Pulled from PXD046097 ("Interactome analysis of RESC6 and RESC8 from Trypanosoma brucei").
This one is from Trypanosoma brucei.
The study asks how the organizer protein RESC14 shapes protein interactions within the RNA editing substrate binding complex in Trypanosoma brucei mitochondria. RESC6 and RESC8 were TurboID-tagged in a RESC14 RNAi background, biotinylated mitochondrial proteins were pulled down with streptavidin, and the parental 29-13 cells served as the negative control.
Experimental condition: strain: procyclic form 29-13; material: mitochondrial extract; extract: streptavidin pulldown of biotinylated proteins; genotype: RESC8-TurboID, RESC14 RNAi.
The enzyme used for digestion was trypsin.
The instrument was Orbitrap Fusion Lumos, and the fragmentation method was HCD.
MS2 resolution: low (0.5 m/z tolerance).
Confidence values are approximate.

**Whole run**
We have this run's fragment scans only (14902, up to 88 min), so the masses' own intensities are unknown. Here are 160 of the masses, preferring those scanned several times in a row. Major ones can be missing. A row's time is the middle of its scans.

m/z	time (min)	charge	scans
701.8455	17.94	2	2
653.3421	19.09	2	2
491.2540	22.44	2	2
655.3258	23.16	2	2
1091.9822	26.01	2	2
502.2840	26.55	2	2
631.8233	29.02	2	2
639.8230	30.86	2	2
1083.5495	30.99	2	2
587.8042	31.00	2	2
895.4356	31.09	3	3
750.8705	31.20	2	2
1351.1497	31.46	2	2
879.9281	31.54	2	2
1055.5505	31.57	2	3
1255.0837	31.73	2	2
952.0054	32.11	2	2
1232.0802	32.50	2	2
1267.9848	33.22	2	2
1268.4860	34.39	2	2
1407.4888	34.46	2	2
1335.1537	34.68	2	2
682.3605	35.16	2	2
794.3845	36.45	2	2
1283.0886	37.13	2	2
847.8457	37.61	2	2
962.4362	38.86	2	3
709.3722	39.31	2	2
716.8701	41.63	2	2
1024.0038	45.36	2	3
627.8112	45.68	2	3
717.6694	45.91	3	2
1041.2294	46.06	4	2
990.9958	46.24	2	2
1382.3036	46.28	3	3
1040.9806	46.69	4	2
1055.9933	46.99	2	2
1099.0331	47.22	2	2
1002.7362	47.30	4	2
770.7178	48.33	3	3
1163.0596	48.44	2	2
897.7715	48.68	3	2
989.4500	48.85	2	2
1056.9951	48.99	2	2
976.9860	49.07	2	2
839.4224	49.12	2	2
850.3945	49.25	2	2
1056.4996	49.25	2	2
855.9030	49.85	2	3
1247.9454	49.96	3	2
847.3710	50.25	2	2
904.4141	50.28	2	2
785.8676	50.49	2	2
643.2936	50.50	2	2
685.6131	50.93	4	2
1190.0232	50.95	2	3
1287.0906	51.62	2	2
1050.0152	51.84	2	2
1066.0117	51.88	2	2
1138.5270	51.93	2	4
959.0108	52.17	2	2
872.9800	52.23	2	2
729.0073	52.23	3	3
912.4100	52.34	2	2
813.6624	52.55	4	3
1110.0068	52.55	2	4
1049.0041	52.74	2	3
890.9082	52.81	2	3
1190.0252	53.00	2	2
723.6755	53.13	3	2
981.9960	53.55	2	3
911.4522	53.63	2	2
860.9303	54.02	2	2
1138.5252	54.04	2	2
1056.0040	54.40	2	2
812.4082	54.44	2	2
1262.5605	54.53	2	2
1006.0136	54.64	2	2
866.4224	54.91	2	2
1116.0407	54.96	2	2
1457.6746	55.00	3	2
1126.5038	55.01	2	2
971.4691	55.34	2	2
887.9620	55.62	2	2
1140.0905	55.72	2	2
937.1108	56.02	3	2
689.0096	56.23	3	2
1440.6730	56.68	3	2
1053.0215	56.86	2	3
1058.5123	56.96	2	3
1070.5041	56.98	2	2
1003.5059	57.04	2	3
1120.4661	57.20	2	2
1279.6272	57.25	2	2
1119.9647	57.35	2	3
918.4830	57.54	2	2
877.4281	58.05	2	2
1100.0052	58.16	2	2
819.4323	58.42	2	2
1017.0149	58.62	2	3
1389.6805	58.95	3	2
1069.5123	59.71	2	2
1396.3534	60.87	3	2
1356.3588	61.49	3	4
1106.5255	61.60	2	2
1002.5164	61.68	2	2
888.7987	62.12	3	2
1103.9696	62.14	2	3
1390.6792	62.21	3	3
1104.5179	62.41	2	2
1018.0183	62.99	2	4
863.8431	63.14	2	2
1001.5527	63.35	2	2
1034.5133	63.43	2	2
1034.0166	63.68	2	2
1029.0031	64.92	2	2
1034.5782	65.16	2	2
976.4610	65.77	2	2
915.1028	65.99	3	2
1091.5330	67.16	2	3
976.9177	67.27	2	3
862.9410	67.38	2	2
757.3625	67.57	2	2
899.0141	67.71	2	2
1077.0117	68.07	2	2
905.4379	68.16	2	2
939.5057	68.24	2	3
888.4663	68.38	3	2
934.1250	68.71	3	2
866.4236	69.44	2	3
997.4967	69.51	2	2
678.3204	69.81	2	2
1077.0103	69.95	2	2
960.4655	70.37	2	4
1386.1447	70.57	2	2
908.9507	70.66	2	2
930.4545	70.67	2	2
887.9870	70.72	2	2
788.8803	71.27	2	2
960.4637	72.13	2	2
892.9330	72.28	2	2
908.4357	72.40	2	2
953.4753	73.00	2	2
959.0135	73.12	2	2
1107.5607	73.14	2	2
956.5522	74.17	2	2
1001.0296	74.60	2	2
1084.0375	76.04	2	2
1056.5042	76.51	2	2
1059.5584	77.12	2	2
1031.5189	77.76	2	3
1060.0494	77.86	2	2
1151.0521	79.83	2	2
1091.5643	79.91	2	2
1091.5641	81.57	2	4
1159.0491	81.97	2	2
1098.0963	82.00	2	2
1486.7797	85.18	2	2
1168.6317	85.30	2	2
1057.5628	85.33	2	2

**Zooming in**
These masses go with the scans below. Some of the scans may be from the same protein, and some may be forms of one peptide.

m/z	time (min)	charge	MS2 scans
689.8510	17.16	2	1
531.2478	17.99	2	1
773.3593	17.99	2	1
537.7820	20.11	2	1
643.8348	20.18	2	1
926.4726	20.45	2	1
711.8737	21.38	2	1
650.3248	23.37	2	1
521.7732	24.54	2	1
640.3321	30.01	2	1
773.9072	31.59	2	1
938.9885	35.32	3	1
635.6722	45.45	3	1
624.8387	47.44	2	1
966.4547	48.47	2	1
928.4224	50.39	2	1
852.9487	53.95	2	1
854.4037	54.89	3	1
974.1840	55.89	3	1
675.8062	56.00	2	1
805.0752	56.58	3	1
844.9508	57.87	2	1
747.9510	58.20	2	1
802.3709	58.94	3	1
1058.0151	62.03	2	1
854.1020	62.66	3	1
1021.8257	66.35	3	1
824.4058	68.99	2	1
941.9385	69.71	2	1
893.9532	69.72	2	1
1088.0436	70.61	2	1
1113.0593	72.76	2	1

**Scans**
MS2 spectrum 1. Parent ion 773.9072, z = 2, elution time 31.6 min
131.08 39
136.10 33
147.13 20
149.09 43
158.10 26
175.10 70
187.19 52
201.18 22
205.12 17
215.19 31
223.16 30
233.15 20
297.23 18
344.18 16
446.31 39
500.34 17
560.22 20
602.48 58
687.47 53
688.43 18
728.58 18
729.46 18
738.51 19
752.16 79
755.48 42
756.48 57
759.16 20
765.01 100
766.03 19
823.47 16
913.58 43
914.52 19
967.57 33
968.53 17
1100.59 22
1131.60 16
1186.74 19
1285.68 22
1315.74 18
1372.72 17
Annotation: 175.10 = y1; 687.47 = y7; 602.48 = y11++; 215.19 = b2; 344.18 = b3; 1285.68 = b12; 1372.72 = b13; 158.10 = y1-NH3; 1315.74 = y12-NH3; 187.19 = a2; 1186.74 = a11 or y11-NH3; 765.01 = prec-H2O++; 688.43 = y7 isotope
Possible identities:
  TLEC[Carbamidomethyl]ISRPVSAASR [90%]
From: Ribosomal protein S9 (Tb08.28F14.630, Q57W62)

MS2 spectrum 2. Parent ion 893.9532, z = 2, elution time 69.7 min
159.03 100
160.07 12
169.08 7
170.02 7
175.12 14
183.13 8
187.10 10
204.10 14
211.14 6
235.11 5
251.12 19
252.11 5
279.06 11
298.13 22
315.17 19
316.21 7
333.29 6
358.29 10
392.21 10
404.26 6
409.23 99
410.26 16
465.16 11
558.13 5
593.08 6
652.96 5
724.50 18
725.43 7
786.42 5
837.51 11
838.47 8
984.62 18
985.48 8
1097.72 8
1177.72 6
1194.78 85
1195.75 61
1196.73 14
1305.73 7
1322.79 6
Annotation: 175.12 = y1; 409.23 = y3; 724.50 = y6; 837.51 = y7; 984.62 = y8; 1097.72 = y9; 1194.78 = y10; 1322.79 = y11; 279.06 = b2; 465.16 = b3; 593.08 = b4; 392.21 = y3-NH3; 1177.72 = y10-NH3; 1305.73 = y11-NH3; 652.96 = y11-H2O++; 786.42 = b6-NH3; 251.12 = a2; 159.03 = W immonium; 410.26 = y3 isotope; 725.43 = y6 isotope; 838.47 = y7 isotope; 985.48 = y8 isotope; 1195.75 = y10 isotope
Possible identities:
  DYWQPIFISLDPHR [99%]
From: Electon transport protein SCO1/SCO2, putative (Tb09.160.1140, Q38FS2)

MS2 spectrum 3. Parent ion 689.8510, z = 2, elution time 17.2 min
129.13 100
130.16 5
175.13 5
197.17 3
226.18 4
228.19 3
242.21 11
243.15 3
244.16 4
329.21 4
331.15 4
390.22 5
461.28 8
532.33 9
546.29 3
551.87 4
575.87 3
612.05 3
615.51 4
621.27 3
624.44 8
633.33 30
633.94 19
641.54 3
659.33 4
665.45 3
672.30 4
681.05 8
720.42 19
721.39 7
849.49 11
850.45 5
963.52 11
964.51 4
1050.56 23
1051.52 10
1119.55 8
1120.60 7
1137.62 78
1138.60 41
Annotation: 175.13 = y1; 390.22 = y4; 461.28 = y5; 532.33 = y6; 633.33 = y7; 720.42 = y8; 849.49 = y9; 963.52 = y10; 1050.56 = y11; 1137.62 = y12; 242.21 = b2; 329.21 = b3; 659.33 = b6; 228.19 = y2-H2O; 1119.55 = y12-H2O; 624.44 = y13-H2O++; 681.05 = prec-H2O++; 721.39 = y8 isotope; 850.45 = y9 isotope; 964.51 = y10 isotope; 1051.52 = y11 isotope; 1138.60 = y12 isotope
Possible identities:
  IKSSNESTAAGSAR [99%]
From: Prokaryotic-type class I peptide chain release factors domain-containing protein (Tb10.70.7440, Q38CG3)

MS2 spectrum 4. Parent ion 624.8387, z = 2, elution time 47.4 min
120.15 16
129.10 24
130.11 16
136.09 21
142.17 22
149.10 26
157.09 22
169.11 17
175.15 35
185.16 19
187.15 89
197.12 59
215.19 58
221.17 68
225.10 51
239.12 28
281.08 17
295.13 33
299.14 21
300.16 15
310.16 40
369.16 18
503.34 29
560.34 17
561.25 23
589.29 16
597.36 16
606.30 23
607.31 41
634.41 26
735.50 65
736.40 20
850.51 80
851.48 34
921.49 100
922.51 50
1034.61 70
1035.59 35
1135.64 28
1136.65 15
Annotation: 175.15 = y1; 503.34 = y4; 634.41 = y5; 735.50 = y6; 850.51 = y7; 921.49 = y8; 1034.61 = y9; 1135.64 = y10; 215.19 = b2; 157.09 = y1-H2O; 197.12 = b2-H2O; 597.36 = b6-H2O; 187.15 = a2; 736.40 = y6 isotope; 851.48 = y7 isotope; 922.51 = y8 isotope; 1035.59 = y9 isotope; 1136.65 = y10 isotope
Possible identities:
  ITLADTMTQVR [99%]
From: Uncharacterized protein (Tb09.244.2670, Q38CY1)

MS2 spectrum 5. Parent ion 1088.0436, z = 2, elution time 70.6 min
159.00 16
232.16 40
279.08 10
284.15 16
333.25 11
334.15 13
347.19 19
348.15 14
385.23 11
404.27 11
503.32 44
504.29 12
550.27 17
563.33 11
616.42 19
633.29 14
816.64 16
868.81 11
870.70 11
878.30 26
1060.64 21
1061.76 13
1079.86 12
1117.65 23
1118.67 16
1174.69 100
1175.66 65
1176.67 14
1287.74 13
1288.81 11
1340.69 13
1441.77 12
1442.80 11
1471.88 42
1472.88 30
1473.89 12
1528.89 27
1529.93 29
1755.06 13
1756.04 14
Annotation: 232.16 = y2; 347.19 = y3; 503.32 = y5; 616.42 = y6; 816.64 = y8; 1060.64 = y10; 1117.65 = y11; 1174.69 = y12; 1287.74 = y13; 1471.88 = y15; 1528.89 = y16; 1755.06 = y18; 878.30 = y18++; 334.15 = b3; 1079.86 = prec-NH3++; 504.29 = y5 isotope; 1061.76 = y10 isotope; 1118.67 = y11 isotope; 1175.66 = y12 isotope; 1288.81 = y13 isotope; 1472.88 = y15 isotope; 1529.93 = y16 isotope; 1756.04 = y18 isotope
Possible identities:
  AFDSPEGPSIGGPFSLIGVDGR [99%]
From: Electon transport protein SCO1/SCO2, putative (Tb09.160.1140, Q38FS2)

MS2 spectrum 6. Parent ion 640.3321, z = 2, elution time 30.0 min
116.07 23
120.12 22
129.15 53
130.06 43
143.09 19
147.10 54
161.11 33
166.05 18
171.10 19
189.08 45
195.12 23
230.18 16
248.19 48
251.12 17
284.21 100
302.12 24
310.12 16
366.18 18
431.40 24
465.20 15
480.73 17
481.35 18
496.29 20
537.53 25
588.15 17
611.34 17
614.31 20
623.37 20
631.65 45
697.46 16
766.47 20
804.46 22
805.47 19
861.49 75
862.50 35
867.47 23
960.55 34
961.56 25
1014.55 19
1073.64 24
Annotation: 147.10 = y1; 465.20 = y4; 614.31 = b5; 129.15 = y1-H2O; 631.65 = prec-NH3++
Possible identities:
  QLRESVTC[Carbamidomethyl]TGK at M+1 [25%]
  M[Oxidation]LLGALAYM[Oxidation]HK [10%]
  something else [65%]
Another sequence also explains some of the peaks.

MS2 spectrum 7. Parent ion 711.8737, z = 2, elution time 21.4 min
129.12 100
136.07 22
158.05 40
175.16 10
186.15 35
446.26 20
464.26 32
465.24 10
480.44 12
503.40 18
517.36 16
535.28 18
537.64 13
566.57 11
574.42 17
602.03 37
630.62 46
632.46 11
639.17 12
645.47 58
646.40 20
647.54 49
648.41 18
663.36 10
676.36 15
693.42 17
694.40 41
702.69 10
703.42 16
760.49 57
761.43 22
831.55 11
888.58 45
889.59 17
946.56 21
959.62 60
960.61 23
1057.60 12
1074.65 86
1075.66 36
Annotation: 503.40 = y4; 574.42 = y5; 645.47 = y6; 760.49 = y7; 888.58 = y8; 959.62 = y9; 480.44 = y9++; 1074.65 = y10; 602.03 = y11++; 630.62 = y12++; 464.26 = b4; 535.28 = b5; 663.36 = b6; 129.12 = y1-H2O; 1057.60 = y10-NH3; 446.26 = b4-H2O; 517.36 = b5-H2O; 465.24 = b4 isotope; 646.40 = y6 isotope; 761.43 = y7 isotope; 889.59 = y8 isotope; 960.61 = y9 isotope; 1075.66 = y10 isotope
Possible identities:
  YGKDAQDAASLRK [99%]
From: Uncharacterized protein (Tb07.26A24.630, Q57X78)

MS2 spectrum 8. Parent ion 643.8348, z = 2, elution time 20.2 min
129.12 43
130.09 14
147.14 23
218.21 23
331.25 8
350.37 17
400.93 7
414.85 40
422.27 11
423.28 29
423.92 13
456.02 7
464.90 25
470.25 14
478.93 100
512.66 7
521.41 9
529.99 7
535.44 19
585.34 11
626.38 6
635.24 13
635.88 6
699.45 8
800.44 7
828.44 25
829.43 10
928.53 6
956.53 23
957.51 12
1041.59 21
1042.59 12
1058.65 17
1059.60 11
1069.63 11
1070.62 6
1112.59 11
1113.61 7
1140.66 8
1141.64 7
Annotation: 147.14 = y1; 218.21 = y2; 331.25 = y3; 422.27 = b3; 585.34 = b4; 699.45 = b5; 350.37 = b5++; 828.44 = b6; 414.85 = b6++; 956.53 = b7; 478.93 = b7++; 1069.63 = b8; 535.44 = b8++; 1140.66 = b9; 129.12 = a1; 800.44 = a6; 928.53 = a7; 1041.59 = a8; 1112.59 = y9-H2O or a9; 829.43 = b6 isotope; 957.51 = b7 isotope; 1070.62 = b8 isotope; 1141.64 = b9 isotope
Possible identities:
  RQHYNEQLAK [99%]
From: Prokaryotic-type class I peptide chain release factors domain-containing protein (Tb10.70.7440, Q38CG3)

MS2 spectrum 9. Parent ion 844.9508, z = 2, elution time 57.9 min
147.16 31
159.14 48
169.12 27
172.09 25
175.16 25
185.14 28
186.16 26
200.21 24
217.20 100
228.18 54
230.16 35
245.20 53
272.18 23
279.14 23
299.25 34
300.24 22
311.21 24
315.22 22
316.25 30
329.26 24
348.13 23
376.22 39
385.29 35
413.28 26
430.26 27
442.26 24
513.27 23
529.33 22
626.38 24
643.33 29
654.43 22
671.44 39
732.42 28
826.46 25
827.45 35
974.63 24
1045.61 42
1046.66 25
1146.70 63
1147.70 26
Annotation: 147.16 = y1; 376.22 = y3; 732.42 = y6; 974.63 = y8; 1045.61 = y9; 1146.70 = y10; 245.20 = b2; 316.25 = b3; 430.26 = b4; 413.28 = b4-NH3; 626.38 = b6-H2O; 826.46 = b8-H2O; 827.45 = b8-NH3; 217.20 = a2; 1046.66 = y9 isotope; 1147.70 = y10 isotope
Possible identities:
  MLANLTAELNLETQK [99%]
From: Kinteoplast poly(A) polymerase complex 1 subunit (Tb11.01.7510, Q381K1)

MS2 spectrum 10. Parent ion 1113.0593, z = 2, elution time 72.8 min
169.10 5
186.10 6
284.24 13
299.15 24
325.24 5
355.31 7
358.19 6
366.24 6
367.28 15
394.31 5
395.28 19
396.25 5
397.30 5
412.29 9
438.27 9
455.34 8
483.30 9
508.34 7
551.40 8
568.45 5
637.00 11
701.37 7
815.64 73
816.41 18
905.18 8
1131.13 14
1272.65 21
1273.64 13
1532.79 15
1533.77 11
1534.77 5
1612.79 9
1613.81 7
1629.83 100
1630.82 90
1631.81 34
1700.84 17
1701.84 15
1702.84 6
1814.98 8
Annotation: 701.37 = y5; 1272.65 = y10; 637.00 = y10++; 1532.79 = y12; 1629.83 = y13; 1700.84 = y14; 186.10 = b2; 299.15 = b3; 412.29 = b4; 1612.79 = y13-NH3; 169.10 = b2-NH3; 394.31 = b4-H2O; 395.28 = b4-NH3; 508.34 = b5-NH3; 568.45 = a6; 815.64 = y13++ or y6; 396.25 = b4-NH3 isotope; 1273.64 = y10 isotope; 1533.77 = y12 isotope; 1613.81 = y13-NH3 isotope; 1630.82 = y13 isotope; 1701.84 = y14 isotope
Possible identities:
  QGLLLAPPYPC[Carbamidomethyl]AENPWGWR [98%]
From: Kinteoplast poly(A) polymerase complex 1 subunit (Tb11.01.7510, Q381K1)

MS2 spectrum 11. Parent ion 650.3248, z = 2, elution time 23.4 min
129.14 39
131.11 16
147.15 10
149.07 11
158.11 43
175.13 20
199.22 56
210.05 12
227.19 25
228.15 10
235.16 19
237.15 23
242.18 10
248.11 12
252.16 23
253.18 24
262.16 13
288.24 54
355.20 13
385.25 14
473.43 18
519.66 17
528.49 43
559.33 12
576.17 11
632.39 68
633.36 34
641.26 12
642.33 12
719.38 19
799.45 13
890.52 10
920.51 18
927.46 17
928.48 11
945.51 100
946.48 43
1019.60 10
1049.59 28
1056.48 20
Annotation: 147.15 = y1; 248.11 = y2; 385.25 = y3; 559.33 = y5; 719.38 = y6; 945.51 = y8; 473.43 = y8++; 227.19 = b2; 355.20 = b3; 129.14 = y1-H2O; 927.46 = y8-H2O; 1056.48 = y9-NH3; 528.49 = y9-H2O++; 199.22 = a2; 641.26 = prec-H2O++; 928.48 = y8-H2O isotope; 946.48 = y8 isotope
Possible identities:
  LLQPEC[Carbamidomethyl]SSHTK [99%]
From: Uncharacterized protein (Tb03.30P12.1020, Q57ZA6)

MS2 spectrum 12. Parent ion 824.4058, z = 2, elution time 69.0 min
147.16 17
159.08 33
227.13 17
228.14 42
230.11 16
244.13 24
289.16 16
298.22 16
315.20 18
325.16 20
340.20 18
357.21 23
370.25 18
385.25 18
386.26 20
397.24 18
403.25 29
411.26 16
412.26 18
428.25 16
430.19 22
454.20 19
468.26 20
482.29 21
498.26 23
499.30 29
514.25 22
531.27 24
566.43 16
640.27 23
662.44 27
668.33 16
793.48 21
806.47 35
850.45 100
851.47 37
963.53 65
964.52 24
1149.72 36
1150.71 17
Annotation: 147.16 = y1; 289.16 = y3; 403.25 = y4; 531.27 = y5; 662.44 = y6; 793.48 = y7; 397.24 = y7++; 850.45 = y8; 963.53 = y9; 1149.72 = y10; 370.25 = b4; 499.30 = b5; 385.25 = y4-H2O; 386.26 = y4-NH3; 514.25 = y5-NH3; 482.29 = b5-NH3; 668.33 = b6-NH3; 228.14 = a3; 159.08 = W immonium; 851.47 = y8 isotope; 964.52 = y9 isotope; 1150.71 = y10 isotope
Possible identities:
  AALNEWLGMMQNAAK [99%]
From: LicD/FKTN/FKRP nucleotidyltransferase domain-containing protein (Tb11.01.6180, Q381Y0)

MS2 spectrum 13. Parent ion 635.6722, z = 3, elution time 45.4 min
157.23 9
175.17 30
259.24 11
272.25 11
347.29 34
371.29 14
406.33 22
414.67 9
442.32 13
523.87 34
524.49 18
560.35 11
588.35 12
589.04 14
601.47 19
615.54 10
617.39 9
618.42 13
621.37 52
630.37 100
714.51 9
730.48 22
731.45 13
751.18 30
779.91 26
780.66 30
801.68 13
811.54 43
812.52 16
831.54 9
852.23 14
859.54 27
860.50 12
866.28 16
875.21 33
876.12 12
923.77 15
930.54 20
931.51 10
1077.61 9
Annotation: 175.17 = y1; 347.29 = y3; 618.42 = y5; 731.45 = y6; 523.87 = y9++; 751.18 = y13++; 801.68 = y14++; 875.21 = y15++; 601.47 = b5; 730.48 = b6; 859.54 = b7; 930.54 = b8; 1077.61 = b9; 779.91 = b13++; 157.23 = y1-H2O; 811.54 = y7-NH3; 831.54 = a7; 866.28 = b15++ or y15-H2O++; 812.52 = y7-NH3 isotope; 860.50 = b7 isotope; 931.51 = b8 isotope
Possible identities:
  RFTPVEEAFPLRDTAR [99%]
From: G domain-containing protein (Tb11.03.0660, Q387K3)

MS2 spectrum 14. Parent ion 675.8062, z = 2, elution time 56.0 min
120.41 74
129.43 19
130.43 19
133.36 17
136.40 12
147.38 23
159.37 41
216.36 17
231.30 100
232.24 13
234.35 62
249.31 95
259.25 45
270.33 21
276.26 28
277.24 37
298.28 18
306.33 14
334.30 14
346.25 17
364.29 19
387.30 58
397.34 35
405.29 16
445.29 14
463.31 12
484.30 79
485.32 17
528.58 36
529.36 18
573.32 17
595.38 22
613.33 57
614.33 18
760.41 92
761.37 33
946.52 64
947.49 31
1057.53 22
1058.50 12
Annotation: 147.38 = y1; 234.35 = y2; 397.34 = y3; 484.30 = y4; 613.33 = y5; 760.41 = y6; 946.52 = y7; 277.24 = b2; 405.29 = b3; 595.38 = y5-H2O; 298.28 = y5-H2O++; 1057.53 = y8-NH3; 259.25 = b2-H2O; 387.30 = b3-H2O; 573.32 = b4-H2O; 249.31 = a2; 159.37 = W immonium; 485.32 = y4 isotope; 614.33 = y5 isotope; 761.37 = y6 isotope; 947.49 = y7 isotope; 1058.50 = y8-NH3 isotope
Possible identities:
  EFQWFESYSK [99%]
From: Electon transport protein SCO1/SCO2, putative (Tb09.160.1140, Q38FS2)

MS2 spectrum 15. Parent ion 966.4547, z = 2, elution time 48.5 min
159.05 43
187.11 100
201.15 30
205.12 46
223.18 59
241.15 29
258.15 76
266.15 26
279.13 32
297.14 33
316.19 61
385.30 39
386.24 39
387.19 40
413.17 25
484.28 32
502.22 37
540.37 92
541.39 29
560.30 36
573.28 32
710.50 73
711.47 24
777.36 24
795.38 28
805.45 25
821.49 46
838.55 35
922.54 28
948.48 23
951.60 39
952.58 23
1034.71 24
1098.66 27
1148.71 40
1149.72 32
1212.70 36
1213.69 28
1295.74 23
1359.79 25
Annotation: 540.37 = y4; 710.50 = y6; 838.55 = y7; 951.60 = y8; 1098.66 = y9; 1212.70 = y10; 1359.79 = y11; 187.11 = b2; 258.15 = b3; 387.19 = b4; 502.22 = b5; 573.28 = b6; 385.30 = y3-H2O; 386.24 = y3-NH3; 821.49 = y7-NH3; 241.15 = b3-NH3; 484.28 = b5-H2O; 159.05 = a2; 541.39 = y4 isotope; 711.47 = y6 isotope; 952.58 = y8 isotope; 1213.69 = y10 isotope
Possible identities:
  DAAEDAFNM[Oxidation]LQGIHQQK [99%]
From: Prokaryotic-type class I peptide chain release factors domain-containing protein (Tb10.70.7440, Q38CG3)

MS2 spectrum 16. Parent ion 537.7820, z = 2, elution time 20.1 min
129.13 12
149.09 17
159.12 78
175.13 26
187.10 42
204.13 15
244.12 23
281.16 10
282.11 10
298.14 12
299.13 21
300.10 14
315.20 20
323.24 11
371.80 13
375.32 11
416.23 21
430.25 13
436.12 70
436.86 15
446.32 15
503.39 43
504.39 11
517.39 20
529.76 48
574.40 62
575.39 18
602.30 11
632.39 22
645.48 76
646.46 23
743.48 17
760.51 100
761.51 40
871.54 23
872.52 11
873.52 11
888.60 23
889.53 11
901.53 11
Against scan 7, the neutral mass is about 348.18 Da lighter. Shared peaks include that scan's y4, y5, y6, y7 and y8. Moved by the same mass: scan 7's b5 to 187.10 (b2 here), b6 to 315.20 (b3 here).
Annotation: 416.23 = y3; 503.39 = y4; 574.40 = y5; 645.48 = y6; 323.24 = y6++; 760.51 = y7; 888.60 = y8; 187.10 = b2; 315.20 = b3; 430.25 = b4; 129.13 = y1-H2O; 743.48 = y7-NH3; 871.54 = y8-NH3; 298.14 = b3-NH3; 159.12 = a2; 529.76 = prec-NH3++; 504.39 = y4 isotope; 575.39 = y5 isotope; 646.46 = y6 isotope; 761.51 = y7 isotope; 872.52 = y8-NH3 isotope; 889.53 = y8 isotope
Possible identities:
  DAQDAASLRK [99%]
From: Uncharacterized protein (Tb07.26A24.630, Q57X78)

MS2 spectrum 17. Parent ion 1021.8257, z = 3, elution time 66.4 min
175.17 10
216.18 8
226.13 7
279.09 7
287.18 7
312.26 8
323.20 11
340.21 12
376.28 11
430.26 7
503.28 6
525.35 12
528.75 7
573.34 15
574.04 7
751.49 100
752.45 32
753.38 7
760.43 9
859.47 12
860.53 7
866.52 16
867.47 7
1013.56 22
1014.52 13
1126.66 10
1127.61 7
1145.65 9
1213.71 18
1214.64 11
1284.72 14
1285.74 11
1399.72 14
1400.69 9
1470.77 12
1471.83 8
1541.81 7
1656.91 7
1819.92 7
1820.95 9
Annotation: 175.17 = y1; 525.35 = y4; 751.49 = y6; 376.28 = y6++; 866.52 = y7; 1013.56 = y8; 1126.66 = y9; 1213.71 = y10; 1284.72 = y11; 1399.72 = y12; 1470.77 = y13; 1541.81 = y14; 1656.91 = y15; 1819.92 = y16; 340.21 = b3; 503.28 = b4; 760.43 = b7; 859.47 = b8; 430.26 = b8++; 1145.65 = b11; 323.20 = b3-NH3; 573.34 = b5-NH3 or b11++; 752.45 = y6 isotope; 860.53 = b8 isotope; 867.47 = y7 isotope; 1014.52 = y8 isotope; 1214.64 = y10 isotope; 1285.74 = y11 isotope; 1400.69 = y12 isotope; 1471.83 = y13 isotope; 1820.95 = y16 isotope
Possible identities:
  NPQYSLGVSQAVYDAADASLFDPENVHR [99%]
From: Kinteoplast poly(A) polymerase complex 1 subunit (Tb11.01.7510, Q381K1)

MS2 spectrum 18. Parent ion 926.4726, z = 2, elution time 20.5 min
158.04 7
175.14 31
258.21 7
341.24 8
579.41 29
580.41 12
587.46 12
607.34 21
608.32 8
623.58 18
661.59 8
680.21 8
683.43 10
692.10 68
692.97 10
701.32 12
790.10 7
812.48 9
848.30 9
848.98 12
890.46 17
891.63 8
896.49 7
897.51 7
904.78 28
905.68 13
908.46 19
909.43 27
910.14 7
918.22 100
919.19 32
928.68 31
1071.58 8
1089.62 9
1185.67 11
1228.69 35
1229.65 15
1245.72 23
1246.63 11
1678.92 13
Annotation: 175.14 = y1; 587.46 = y4; 1245.72 = y10; 623.58 = y10++; 692.10 = y11++; 341.24 = b3; 607.34 = b5; 158.04 = y1-NH3; 1228.69 = y10-NH3; 579.41 = a5; 608.32 = b5 isotope; 1229.65 = y10-NH3 isotope; 1246.63 = y10 isotope
Possible identities:
  VLQEHPTETTEQQRR [90%]
From: Kinteoplast poly(A) polymerase complex 1 subunit (Tb11.01.7510, Q381K1)

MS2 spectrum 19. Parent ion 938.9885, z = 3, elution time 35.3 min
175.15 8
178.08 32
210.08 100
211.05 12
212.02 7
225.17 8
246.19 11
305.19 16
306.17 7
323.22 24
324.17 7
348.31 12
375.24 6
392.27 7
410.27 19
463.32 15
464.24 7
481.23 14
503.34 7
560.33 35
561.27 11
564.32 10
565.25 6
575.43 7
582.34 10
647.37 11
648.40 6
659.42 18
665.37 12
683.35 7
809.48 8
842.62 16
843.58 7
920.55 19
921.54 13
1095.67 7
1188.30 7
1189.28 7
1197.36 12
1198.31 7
Annotation: none
Possible identities: no peptide assigned

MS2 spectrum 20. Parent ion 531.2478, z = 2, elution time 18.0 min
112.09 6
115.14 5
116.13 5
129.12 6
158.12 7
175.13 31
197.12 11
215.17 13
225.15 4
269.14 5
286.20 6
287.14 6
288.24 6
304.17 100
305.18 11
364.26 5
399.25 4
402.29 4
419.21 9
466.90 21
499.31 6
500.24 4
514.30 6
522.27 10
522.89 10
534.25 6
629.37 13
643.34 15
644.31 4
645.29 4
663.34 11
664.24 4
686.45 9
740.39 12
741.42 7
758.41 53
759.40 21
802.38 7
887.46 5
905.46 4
Annotation: 175.13 = y1; 304.17 = y2; 419.21 = y3; 534.25 = y4; 663.34 = y5; 466.90 = y7++; 399.25 = b3; 643.34 = b5; 758.41 = b6; 887.46 = b7; 158.12 = y1-NH3; 286.20 = y2-H2O; 287.14 = y2-NH3; 402.29 = y3-NH3; 802.38 = y6-NH3; 225.15 = b2-H2O; 740.39 = b6-H2O; 215.17 = a2; 522.27 = prec-H2O++; 644.31 = b5 isotope; 664.24 = y5 isotope; 759.40 = b6 isotope
Possible identities:
  ELREDDER [99%]
From: Kinteoplast poly(A) polymerase complex 1 subunit (Tb11.01.7510, Q381K1)

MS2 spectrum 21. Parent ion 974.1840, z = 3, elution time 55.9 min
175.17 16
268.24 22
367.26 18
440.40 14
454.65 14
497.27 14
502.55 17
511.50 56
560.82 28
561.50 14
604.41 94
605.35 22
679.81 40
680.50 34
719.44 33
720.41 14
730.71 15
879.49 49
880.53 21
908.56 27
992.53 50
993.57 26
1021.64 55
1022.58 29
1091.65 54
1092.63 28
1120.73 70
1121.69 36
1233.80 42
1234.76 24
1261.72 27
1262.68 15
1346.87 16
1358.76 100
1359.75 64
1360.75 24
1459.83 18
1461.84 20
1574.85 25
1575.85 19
Annotation: 175.17 = y1; 604.41 = y5; 719.44 = y6; 879.49 = y7; 440.40 = y7++; 992.53 = y8; 1091.65 = y9; 1261.72 = y11; 1358.76 = y12; 679.81 = y12++; 1459.83 = y13; 730.71 = y13++; 1574.85 = y14; 908.56 = b9; 454.65 = b9++; 511.50 = b10++; 1120.73 = b11; 560.82 = b11++; 1233.80 = b12; 1346.87 = b13; 1461.84 = b14; 502.55 = b10-H2O++; 1021.64 = b10 or b20++; 605.35 = y5 isotope; 720.41 = y6 isotope; 880.53 = y7 isotope; 993.57 = y8 isotope; 1092.63 = y9 isotope; 1234.76 = b12 isotope; 1262.68 = y11 isotope; 1359.75 = y12 isotope; 1575.85 = y14 isotope
Possible identities:
  GVATVHNTQLVLLDTPGIVIC[Carbamidomethyl]N[Deamidated]GEKDR [95%]
From: G domain-containing protein (Tb11.03.0660, Q387K3)

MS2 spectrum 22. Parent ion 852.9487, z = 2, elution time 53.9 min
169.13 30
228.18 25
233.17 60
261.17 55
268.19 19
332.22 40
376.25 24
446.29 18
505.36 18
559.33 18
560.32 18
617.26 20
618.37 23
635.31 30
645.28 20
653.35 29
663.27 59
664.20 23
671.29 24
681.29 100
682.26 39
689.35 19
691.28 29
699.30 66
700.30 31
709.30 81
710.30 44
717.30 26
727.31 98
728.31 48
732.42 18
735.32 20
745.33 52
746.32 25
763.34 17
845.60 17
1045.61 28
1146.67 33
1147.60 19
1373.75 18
Relative to scan 9, this peptide measures about 16.00 Da heavier. The peaks in common include scan 9's y3, y6, y9 and y10. Moved by the same mass: that scan's b2 to 261.17, b3 to 332.22, b4 to 446.29.
Annotation: 376.25 = y3; 505.36 = y4; 618.37 = y5; 732.42 = y6; 845.60 = y7; 1045.61 = y9; 1146.67 = y10; 1373.75 = y12; 261.17 = b2; 332.22 = b3; 446.29 = b4; 559.33 = b5; 233.17 = a2; 1147.60 = y10 isotope
Possible identities:
  M[Oxidation]LANLTAELNLETQK [99%]
From: Kinteoplast poly(A) polymerase complex 1 subunit (Tb11.01.7510, Q381K1)

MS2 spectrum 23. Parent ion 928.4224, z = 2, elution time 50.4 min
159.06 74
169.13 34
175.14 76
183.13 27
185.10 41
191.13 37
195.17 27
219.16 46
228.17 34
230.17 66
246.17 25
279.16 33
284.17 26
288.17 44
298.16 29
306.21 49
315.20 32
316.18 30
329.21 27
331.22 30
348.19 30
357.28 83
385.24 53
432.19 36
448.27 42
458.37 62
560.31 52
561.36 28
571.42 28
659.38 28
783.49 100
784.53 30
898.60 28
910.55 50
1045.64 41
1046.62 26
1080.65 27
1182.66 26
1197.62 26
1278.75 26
Annotation: 357.28 = y3; 458.37 = y4; 571.42 = y5; 783.49 = y7; 898.60 = y8; 1045.64 = y9; 219.16 = b2; 306.21 = b3; 288.17 = b3-H2O; 191.13 = a2; 784.53 = y7 isotope; 1046.62 = y9 isotope
Possible identities:
  FASMDC[Carbamidomethyl]VM[Oxidation]DPDITPIK [95%]
From: Uncharacterized protein (Tb07.26A24.630, Q57X78)

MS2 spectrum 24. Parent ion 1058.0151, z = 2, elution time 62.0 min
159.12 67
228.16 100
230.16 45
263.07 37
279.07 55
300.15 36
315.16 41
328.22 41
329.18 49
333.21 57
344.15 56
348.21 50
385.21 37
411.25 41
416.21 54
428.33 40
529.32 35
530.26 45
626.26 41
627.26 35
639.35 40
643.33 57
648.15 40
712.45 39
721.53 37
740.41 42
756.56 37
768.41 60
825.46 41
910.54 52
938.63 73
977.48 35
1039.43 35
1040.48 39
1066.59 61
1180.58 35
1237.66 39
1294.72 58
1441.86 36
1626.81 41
Annotation: 263.07 = y2; 639.35 = b5; 768.41 = b6; 825.46 = b7; 938.63 = b8; 1066.59 = b9; 1180.58 = b10; 1237.66 = b11; 1294.72 = b12; 1441.86 = b13; 721.53 = b13++; 1626.81 = b15; 740.41 = a6; 910.54 = a8
Possible identities:
  RFTYAEGLQNGGFANIIDE [99%]
From: LicD/FKTN/FKRP nucleotidyltransferase domain-containing protein (Tb11.01.6180, Q381Y0)

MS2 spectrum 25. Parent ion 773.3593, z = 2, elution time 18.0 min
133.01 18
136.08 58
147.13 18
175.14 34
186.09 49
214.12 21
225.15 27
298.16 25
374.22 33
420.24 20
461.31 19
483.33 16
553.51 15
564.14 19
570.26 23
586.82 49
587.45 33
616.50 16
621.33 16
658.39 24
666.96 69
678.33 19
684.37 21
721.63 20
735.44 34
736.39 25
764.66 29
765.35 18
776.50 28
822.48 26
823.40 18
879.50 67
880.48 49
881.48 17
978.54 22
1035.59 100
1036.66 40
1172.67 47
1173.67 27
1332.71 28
Annotation: 175.14 = y1; 461.31 = y4; 776.50 = y7; 978.54 = y9; 1035.59 = y10; 1172.67 = y11; 1332.71 = y12; 666.96 = y12++; 214.12 = b2; 374.22 = b3; 186.09 = a2; 483.33 = a4; 586.82 = y11++ or b11++; 764.66 = prec-H2O++; 1036.66 = y10 isotope; 1173.67 = y11 isotope
Possible identities:
  NVC[Carbamidomethyl]HGSDSVESAKR [99%]
From: Nucleoside diphosphate kinase (Tb11.01.7800, Q381H3)

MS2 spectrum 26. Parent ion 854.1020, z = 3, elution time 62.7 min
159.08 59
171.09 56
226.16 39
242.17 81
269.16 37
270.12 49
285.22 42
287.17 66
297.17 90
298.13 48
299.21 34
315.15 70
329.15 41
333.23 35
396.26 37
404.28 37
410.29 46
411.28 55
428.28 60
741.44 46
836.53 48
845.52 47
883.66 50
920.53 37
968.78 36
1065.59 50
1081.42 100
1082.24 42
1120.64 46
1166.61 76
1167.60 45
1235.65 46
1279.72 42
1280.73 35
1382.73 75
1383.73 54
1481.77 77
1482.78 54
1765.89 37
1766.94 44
Annotation: 920.53 = y8; 1120.64 = y10; 1235.65 = y11; 1382.73 = y12; 1481.77 = y13; 741.44 = y13++; 1765.89 = y16; 883.66 = y16++; 968.78 = y18++; 1081.42 = y21++; 171.09 = b2; 242.17 = b3; 159.08 = W immonium; 1383.73 = y12 isotope; 1482.78 = y13 isotope; 1766.94 = y16 isotope
Possible identities:
  GLAASPGAAVGQVVFDAESAKEWSGR [90%]
From: Pyruvate, phosphate dikinase (Tb11.02.4150, Q385E1)

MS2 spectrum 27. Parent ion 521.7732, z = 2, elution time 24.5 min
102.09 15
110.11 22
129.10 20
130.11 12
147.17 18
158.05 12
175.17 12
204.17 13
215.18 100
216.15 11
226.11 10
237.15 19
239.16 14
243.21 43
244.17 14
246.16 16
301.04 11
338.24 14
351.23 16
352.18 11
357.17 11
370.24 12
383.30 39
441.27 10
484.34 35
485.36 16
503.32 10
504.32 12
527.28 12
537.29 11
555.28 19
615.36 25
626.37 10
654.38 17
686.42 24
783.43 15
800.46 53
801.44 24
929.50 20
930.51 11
Annotation: 147.17 = y1; 246.16 = y2; 383.30 = y3; 484.34 = y4; 615.36 = y5; 686.42 = y6; 800.46 = y7; 929.50 = y8; 243.21 = b2; 357.17 = b3; 129.10 = y1-H2O; 783.43 = y7-NH3; 215.18 = a2; 110.11 = H immonium; 801.44 = y7 isotope; 930.51 = y8 isotope
Possible identities:
  LENAMTHVK [99%]
From: Kinteoplast poly(A) polymerase complex 1 subunit (Tb11.01.7510, Q381K1)

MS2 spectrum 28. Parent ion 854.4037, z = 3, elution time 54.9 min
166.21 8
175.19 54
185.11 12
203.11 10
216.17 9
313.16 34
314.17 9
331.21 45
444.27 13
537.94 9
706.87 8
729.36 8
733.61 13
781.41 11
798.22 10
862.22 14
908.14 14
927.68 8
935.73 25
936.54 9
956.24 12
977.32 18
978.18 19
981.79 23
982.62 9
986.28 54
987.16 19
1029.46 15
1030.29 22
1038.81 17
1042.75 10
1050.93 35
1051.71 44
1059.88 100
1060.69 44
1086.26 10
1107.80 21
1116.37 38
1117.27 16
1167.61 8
Annotation: 175.19 = y1; 537.94 = y8++; 733.61 = y11++; 798.22 = y12++; 862.22 = y13++; 935.73 = y14++; 986.28 = y15++; 1059.88 = y16++; 706.87 = y16+++; 203.11 = b2; 444.27 = b4; 1051.71 = b17++; 185.11 = b2-H2O; 1042.75 = b17-H2O++; 166.21 = y2++ or b3++; 313.16 = b3-H2O or y2-H2O; 331.21 = y2 or b3; 1116.37 = y17++ or b18++
Possible identities:
  DSQIFTFQEYVEREEEAERR [99%]
From: Electon transport protein SCO1/SCO2, putative (Tb09.160.1140, Q38FS2)

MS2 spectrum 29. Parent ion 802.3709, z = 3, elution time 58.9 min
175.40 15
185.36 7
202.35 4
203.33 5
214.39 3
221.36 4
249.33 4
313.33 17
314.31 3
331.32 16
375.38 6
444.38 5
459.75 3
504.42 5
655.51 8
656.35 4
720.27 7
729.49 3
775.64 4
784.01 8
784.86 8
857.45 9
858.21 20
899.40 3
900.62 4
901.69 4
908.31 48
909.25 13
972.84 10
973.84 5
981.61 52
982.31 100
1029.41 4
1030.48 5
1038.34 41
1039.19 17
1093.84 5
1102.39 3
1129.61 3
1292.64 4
Compared with scan 28, the neutral mass is about 156.10 Da lighter. The peaks in common include scan 28's b2, b4 and y1. Moved by the same mass, divided by the ion's charge: that scan's y11++ to 655.51 (y10++ here), y12++ to 720.27 (y11++ here), y13++ to 784.01 (y12++ here), y14++ to 857.45 (y13++ here), y15++ to 908.31 (y14++ here).
Annotation: 175.40 = y1; 375.38 = y3; 504.42 = y4; 655.51 = y10++; 720.27 = y11++; 784.01 = y12++; 857.45 = y13++; 908.31 = y14++; 981.61 = y15++; 1038.34 = y16++; 1102.39 = y17++; 203.33 = b2; 331.32 = b3; 444.38 = b4; 900.62 = y7-H2O; 972.84 = y15-H2O++; 313.33 = b3-H2O
Possible identities:
  DSQIFTFQEYVEREEEAER [99%]
From: Electon transport protein SCO1/SCO2, putative (Tb09.160.1140, Q38FS2)

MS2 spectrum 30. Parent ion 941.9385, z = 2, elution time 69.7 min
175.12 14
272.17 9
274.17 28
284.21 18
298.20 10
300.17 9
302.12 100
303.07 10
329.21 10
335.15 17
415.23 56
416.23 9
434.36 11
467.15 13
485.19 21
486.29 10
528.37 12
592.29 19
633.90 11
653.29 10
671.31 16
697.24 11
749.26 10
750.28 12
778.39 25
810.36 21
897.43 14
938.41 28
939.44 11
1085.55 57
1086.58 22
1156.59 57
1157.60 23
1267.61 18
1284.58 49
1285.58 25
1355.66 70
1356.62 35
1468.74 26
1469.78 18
Annotation: 175.12 = y1; 335.15 = y2; 434.36 = y3; 592.29 = y5; 778.39 = y7; 938.41 = y8; 1085.55 = y9; 1156.59 = y10; 1284.58 = y11; 1355.66 = y12; 1468.74 = y13; 302.12 = b2; 415.23 = b3; 528.37 = b4; 1267.61 = y11-NH3; 633.90 = y11-H2O++; 284.21 = b2-H2O; 274.17 = a2; 939.44 = y8 isotope; 1086.58 = y9 isotope; 1157.60 = y10 isotope; 1285.58 = y11 isotope; 1356.62 = y12 isotope; 1469.78 = y13 isotope
Possible identities:
  DWLLAQAFC[Carbamidomethyl]GESAVC[Carbamidomethyl]R [99%]
From: Uncharacterized protein (Tb08.26N11.110, Q582A8)

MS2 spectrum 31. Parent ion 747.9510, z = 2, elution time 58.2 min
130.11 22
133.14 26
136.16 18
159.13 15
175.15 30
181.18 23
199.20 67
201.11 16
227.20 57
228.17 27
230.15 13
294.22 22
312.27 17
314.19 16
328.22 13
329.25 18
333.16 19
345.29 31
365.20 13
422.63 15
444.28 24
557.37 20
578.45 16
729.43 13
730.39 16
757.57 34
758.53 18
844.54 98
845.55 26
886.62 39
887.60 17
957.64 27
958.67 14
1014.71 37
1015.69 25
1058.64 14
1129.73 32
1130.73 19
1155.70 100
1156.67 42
Annotation: 175.15 = y1; 844.54 = y8; 957.64 = y9; 1058.64 = y10; 1155.70 = y11; 578.45 = y11++; 227.20 = b2; 729.43 = y7-H2O; 730.39 = y7-NH3; 365.20 = y7-H2O++; 199.20 = a2; 312.27 = a3; 845.55 = y8 isotope; 958.67 = y9 isotope; 1156.67 = y11 isotope
Possible identities:
  IIIPTLPTSGVVER [90%]
From: G domain-containing protein (Tb08.26A17.870, Q57XB3)

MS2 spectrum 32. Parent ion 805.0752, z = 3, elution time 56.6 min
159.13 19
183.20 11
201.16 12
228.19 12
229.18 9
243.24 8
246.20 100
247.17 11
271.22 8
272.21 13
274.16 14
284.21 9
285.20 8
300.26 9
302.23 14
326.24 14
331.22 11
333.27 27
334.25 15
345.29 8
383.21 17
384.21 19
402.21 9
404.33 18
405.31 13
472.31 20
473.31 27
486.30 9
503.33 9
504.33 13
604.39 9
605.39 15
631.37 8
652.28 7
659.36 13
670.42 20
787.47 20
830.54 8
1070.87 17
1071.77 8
Annotation: 246.20 = y2; 345.29 = y3; 830.54 = y7; 504.33 = y14+++; 1070.87 = y21++; 274.16 = b2; 331.22 = b3; 228.19 = y2-H2O; 652.28 = y6-H2O; 670.42 = y6 or y12++
Possible identities:
  C[Carbamidomethyl]IGGGVLSC[Carbamidomethyl]GLTHTAVC[Carbamidomethyl]PLDVVK [90%]
From: Mitochondrial carrier protein, putative (Tb09.211.1750, Q38DX9)

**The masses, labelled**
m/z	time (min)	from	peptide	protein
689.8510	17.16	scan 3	IKSSNESTAAGSAR	Prokaryotic-type class I peptide chain release factors domain-containing protein (Q38CG3)
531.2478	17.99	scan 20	ELREDDER	Kinteoplast poly(A) polymerase complex 1 subunit (Q381K1)
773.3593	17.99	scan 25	NVC[Carbamidomethyl]HGSDSVESAKR	Nucleoside diphosphate kinase (Q381H3)
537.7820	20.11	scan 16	DAQDAASLRK	Tb07.26A24.630
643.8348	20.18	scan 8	RQHYNEQLAK	Prokaryotic-type class I peptide chain release factors domain-containing protein (Q38CG3)
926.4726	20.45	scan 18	VLQEHPTETTEQQRR	Kinteoplast poly(A) polymerase complex 1 subunit (Q381K1)
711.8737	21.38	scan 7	YGKDAQDAASLRK	Tb07.26A24.630
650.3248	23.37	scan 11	LLQPEC[Carbamidomethyl]SSHTK	Uncharacterized protein (Q57ZA6)
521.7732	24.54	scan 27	LENAMTHVK	Kinteoplast poly(A) polymerase complex 1 subunit (Q381K1)
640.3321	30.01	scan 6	QLRESVTC[Carbamidomethyl]TGK at M+1 (only a guess)	-
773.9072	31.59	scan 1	TLEC[Carbamidomethyl]ISRPVSAASR	Tb08.28F14.630
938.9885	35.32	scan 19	no label	-
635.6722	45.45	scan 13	RFTPVEEAFPLRDTAR	G domain-containing protein (Q387K3)
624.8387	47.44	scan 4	ITLADTMTQVR	Uncharacterized protein (Q38CY1)
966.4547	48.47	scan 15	DAAEDAFNM[Oxidation]LQGIHQQK	Prokaryotic-type class I peptide chain release factors domain-containing protein (Q38CG3)
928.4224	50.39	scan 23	FASMDC[Carbamidomethyl]VM[Oxidation]DPDITPIK	Tb07.26A24.630
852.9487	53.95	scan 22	M[Oxidation]LANLTAELNLETQK	Kinteoplast poly(A) polymerase complex 1 subunit (Q381K1)
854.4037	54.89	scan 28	DSQIFTFQEYVEREEEAERR	Electon transport protein SCO1/SCO2, putative (Q38FS2)
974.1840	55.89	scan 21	GVATVHNTQLVLLDTPGIVIC[Carbamidomethyl]N[Deamidated]GEKDR	G domain-containing protein (Q387K3)
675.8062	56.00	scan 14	EFQWFESYSK	Electon transport protein SCO1/SCO2, putative (Q38FS2)
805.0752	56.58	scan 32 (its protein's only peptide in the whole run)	C[Carbamidomethyl]IGGGVLSC[Carbamidomethyl]GLTHTAVC[Carbamidomethyl]PLDVVK	Mitochondrial carrier protein, putative (Q38DX9) (rests on one peptide)
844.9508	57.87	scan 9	MLANLTAELNLETQK	Kinteoplast poly(A) polymerase complex 1 subunit (Q381K1)
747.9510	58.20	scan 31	IIIPTLPTSGVVER	Tb08.26A17.870
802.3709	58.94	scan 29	DSQIFTFQEYVEREEEAER	Electon transport protein SCO1/SCO2, putative (Q38FS2)
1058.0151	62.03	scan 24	RFTYAEGLQNGGFANIIDE	LicD/FKTN/FKRP nucleotidyltransferase domain-containing protein (Q381Y0)
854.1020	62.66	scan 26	GLAASPGAAVGQVVFDAESAKEWSGR	Pyruvate, phosphate dikinase (Q385E1)
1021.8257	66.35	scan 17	NPQYSLGVSQAVYDAADASLFDPENVHR	Kinteoplast poly(A) polymerase complex 1 subunit (Q381K1)
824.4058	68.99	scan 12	AALNEWLGMMQNAAK	LicD/FKTN/FKRP nucleotidyltransferase domain-containing protein (Q381Y0)
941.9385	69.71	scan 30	DWLLAQAFC[Carbamidomethyl]GESAVC[Carbamidomethyl]R	Tb08.26N11.110
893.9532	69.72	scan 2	DYWQPIFISLDPHR	Electon transport protein SCO1/SCO2, putative (Q38FS2)
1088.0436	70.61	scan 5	AFDSPEGPSIGGPFSLIGVDGR	Electon transport protein SCO1/SCO2, putative (Q38FS2)
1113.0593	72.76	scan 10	QGLLLAPPYPC[Carbamidomethyl]AENPWGWR	Kinteoplast poly(A) polymerase complex 1 subunit (Q381K1)

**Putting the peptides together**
- Scans 2, 5, 14, 28 and 29: 5 peptides of Electon transport protein SCO1/SCO2, putative (Tb09.160.1140, Q38FS2). These scans cover residues 34-53, 105-126, 172-185 and 260-269 of its 323 residues.
- Scans 3, 8 and 15: 3 peptides of Prokaryotic-type class I peptide chain release factors domain-containing protein (Tb10.70.7440, Q38CG3). These scans cover residues 155-168, 345-361 and 548-557 of its 632 residues.
- Scans 7, 16 and 23: 3 peptides of Uncharacterized protein (Tb07.26A24.630, Q57X78). These scans cover residues 65-80 and 254-266 of its 275 residues.
- Scans 9, 10, 17, 18, 20, 22 and 27: 6 peptides of Kinteoplast poly(A) polymerase complex 1 subunit (Tb11.01.7510, Q381K1). These scans cover residues 111-125, 161-197, 219-233, 664-671 and 726-744 of its 754 residues.
- Scans 12 and 24: 2 peptides of LicD/FKTN/FKRP nucleotidyltransferase domain-containing protein (Tb11.01.6180, Q381Y0). These scans cover residues 108-122 and 396-414 of its 414 residues.
- Scans 13 and 21: 2 peptides of G domain-containing protein (Tb11.03.0660, Q387K3). These scans cover residues 49-64 and 133-159 of its 382 residues.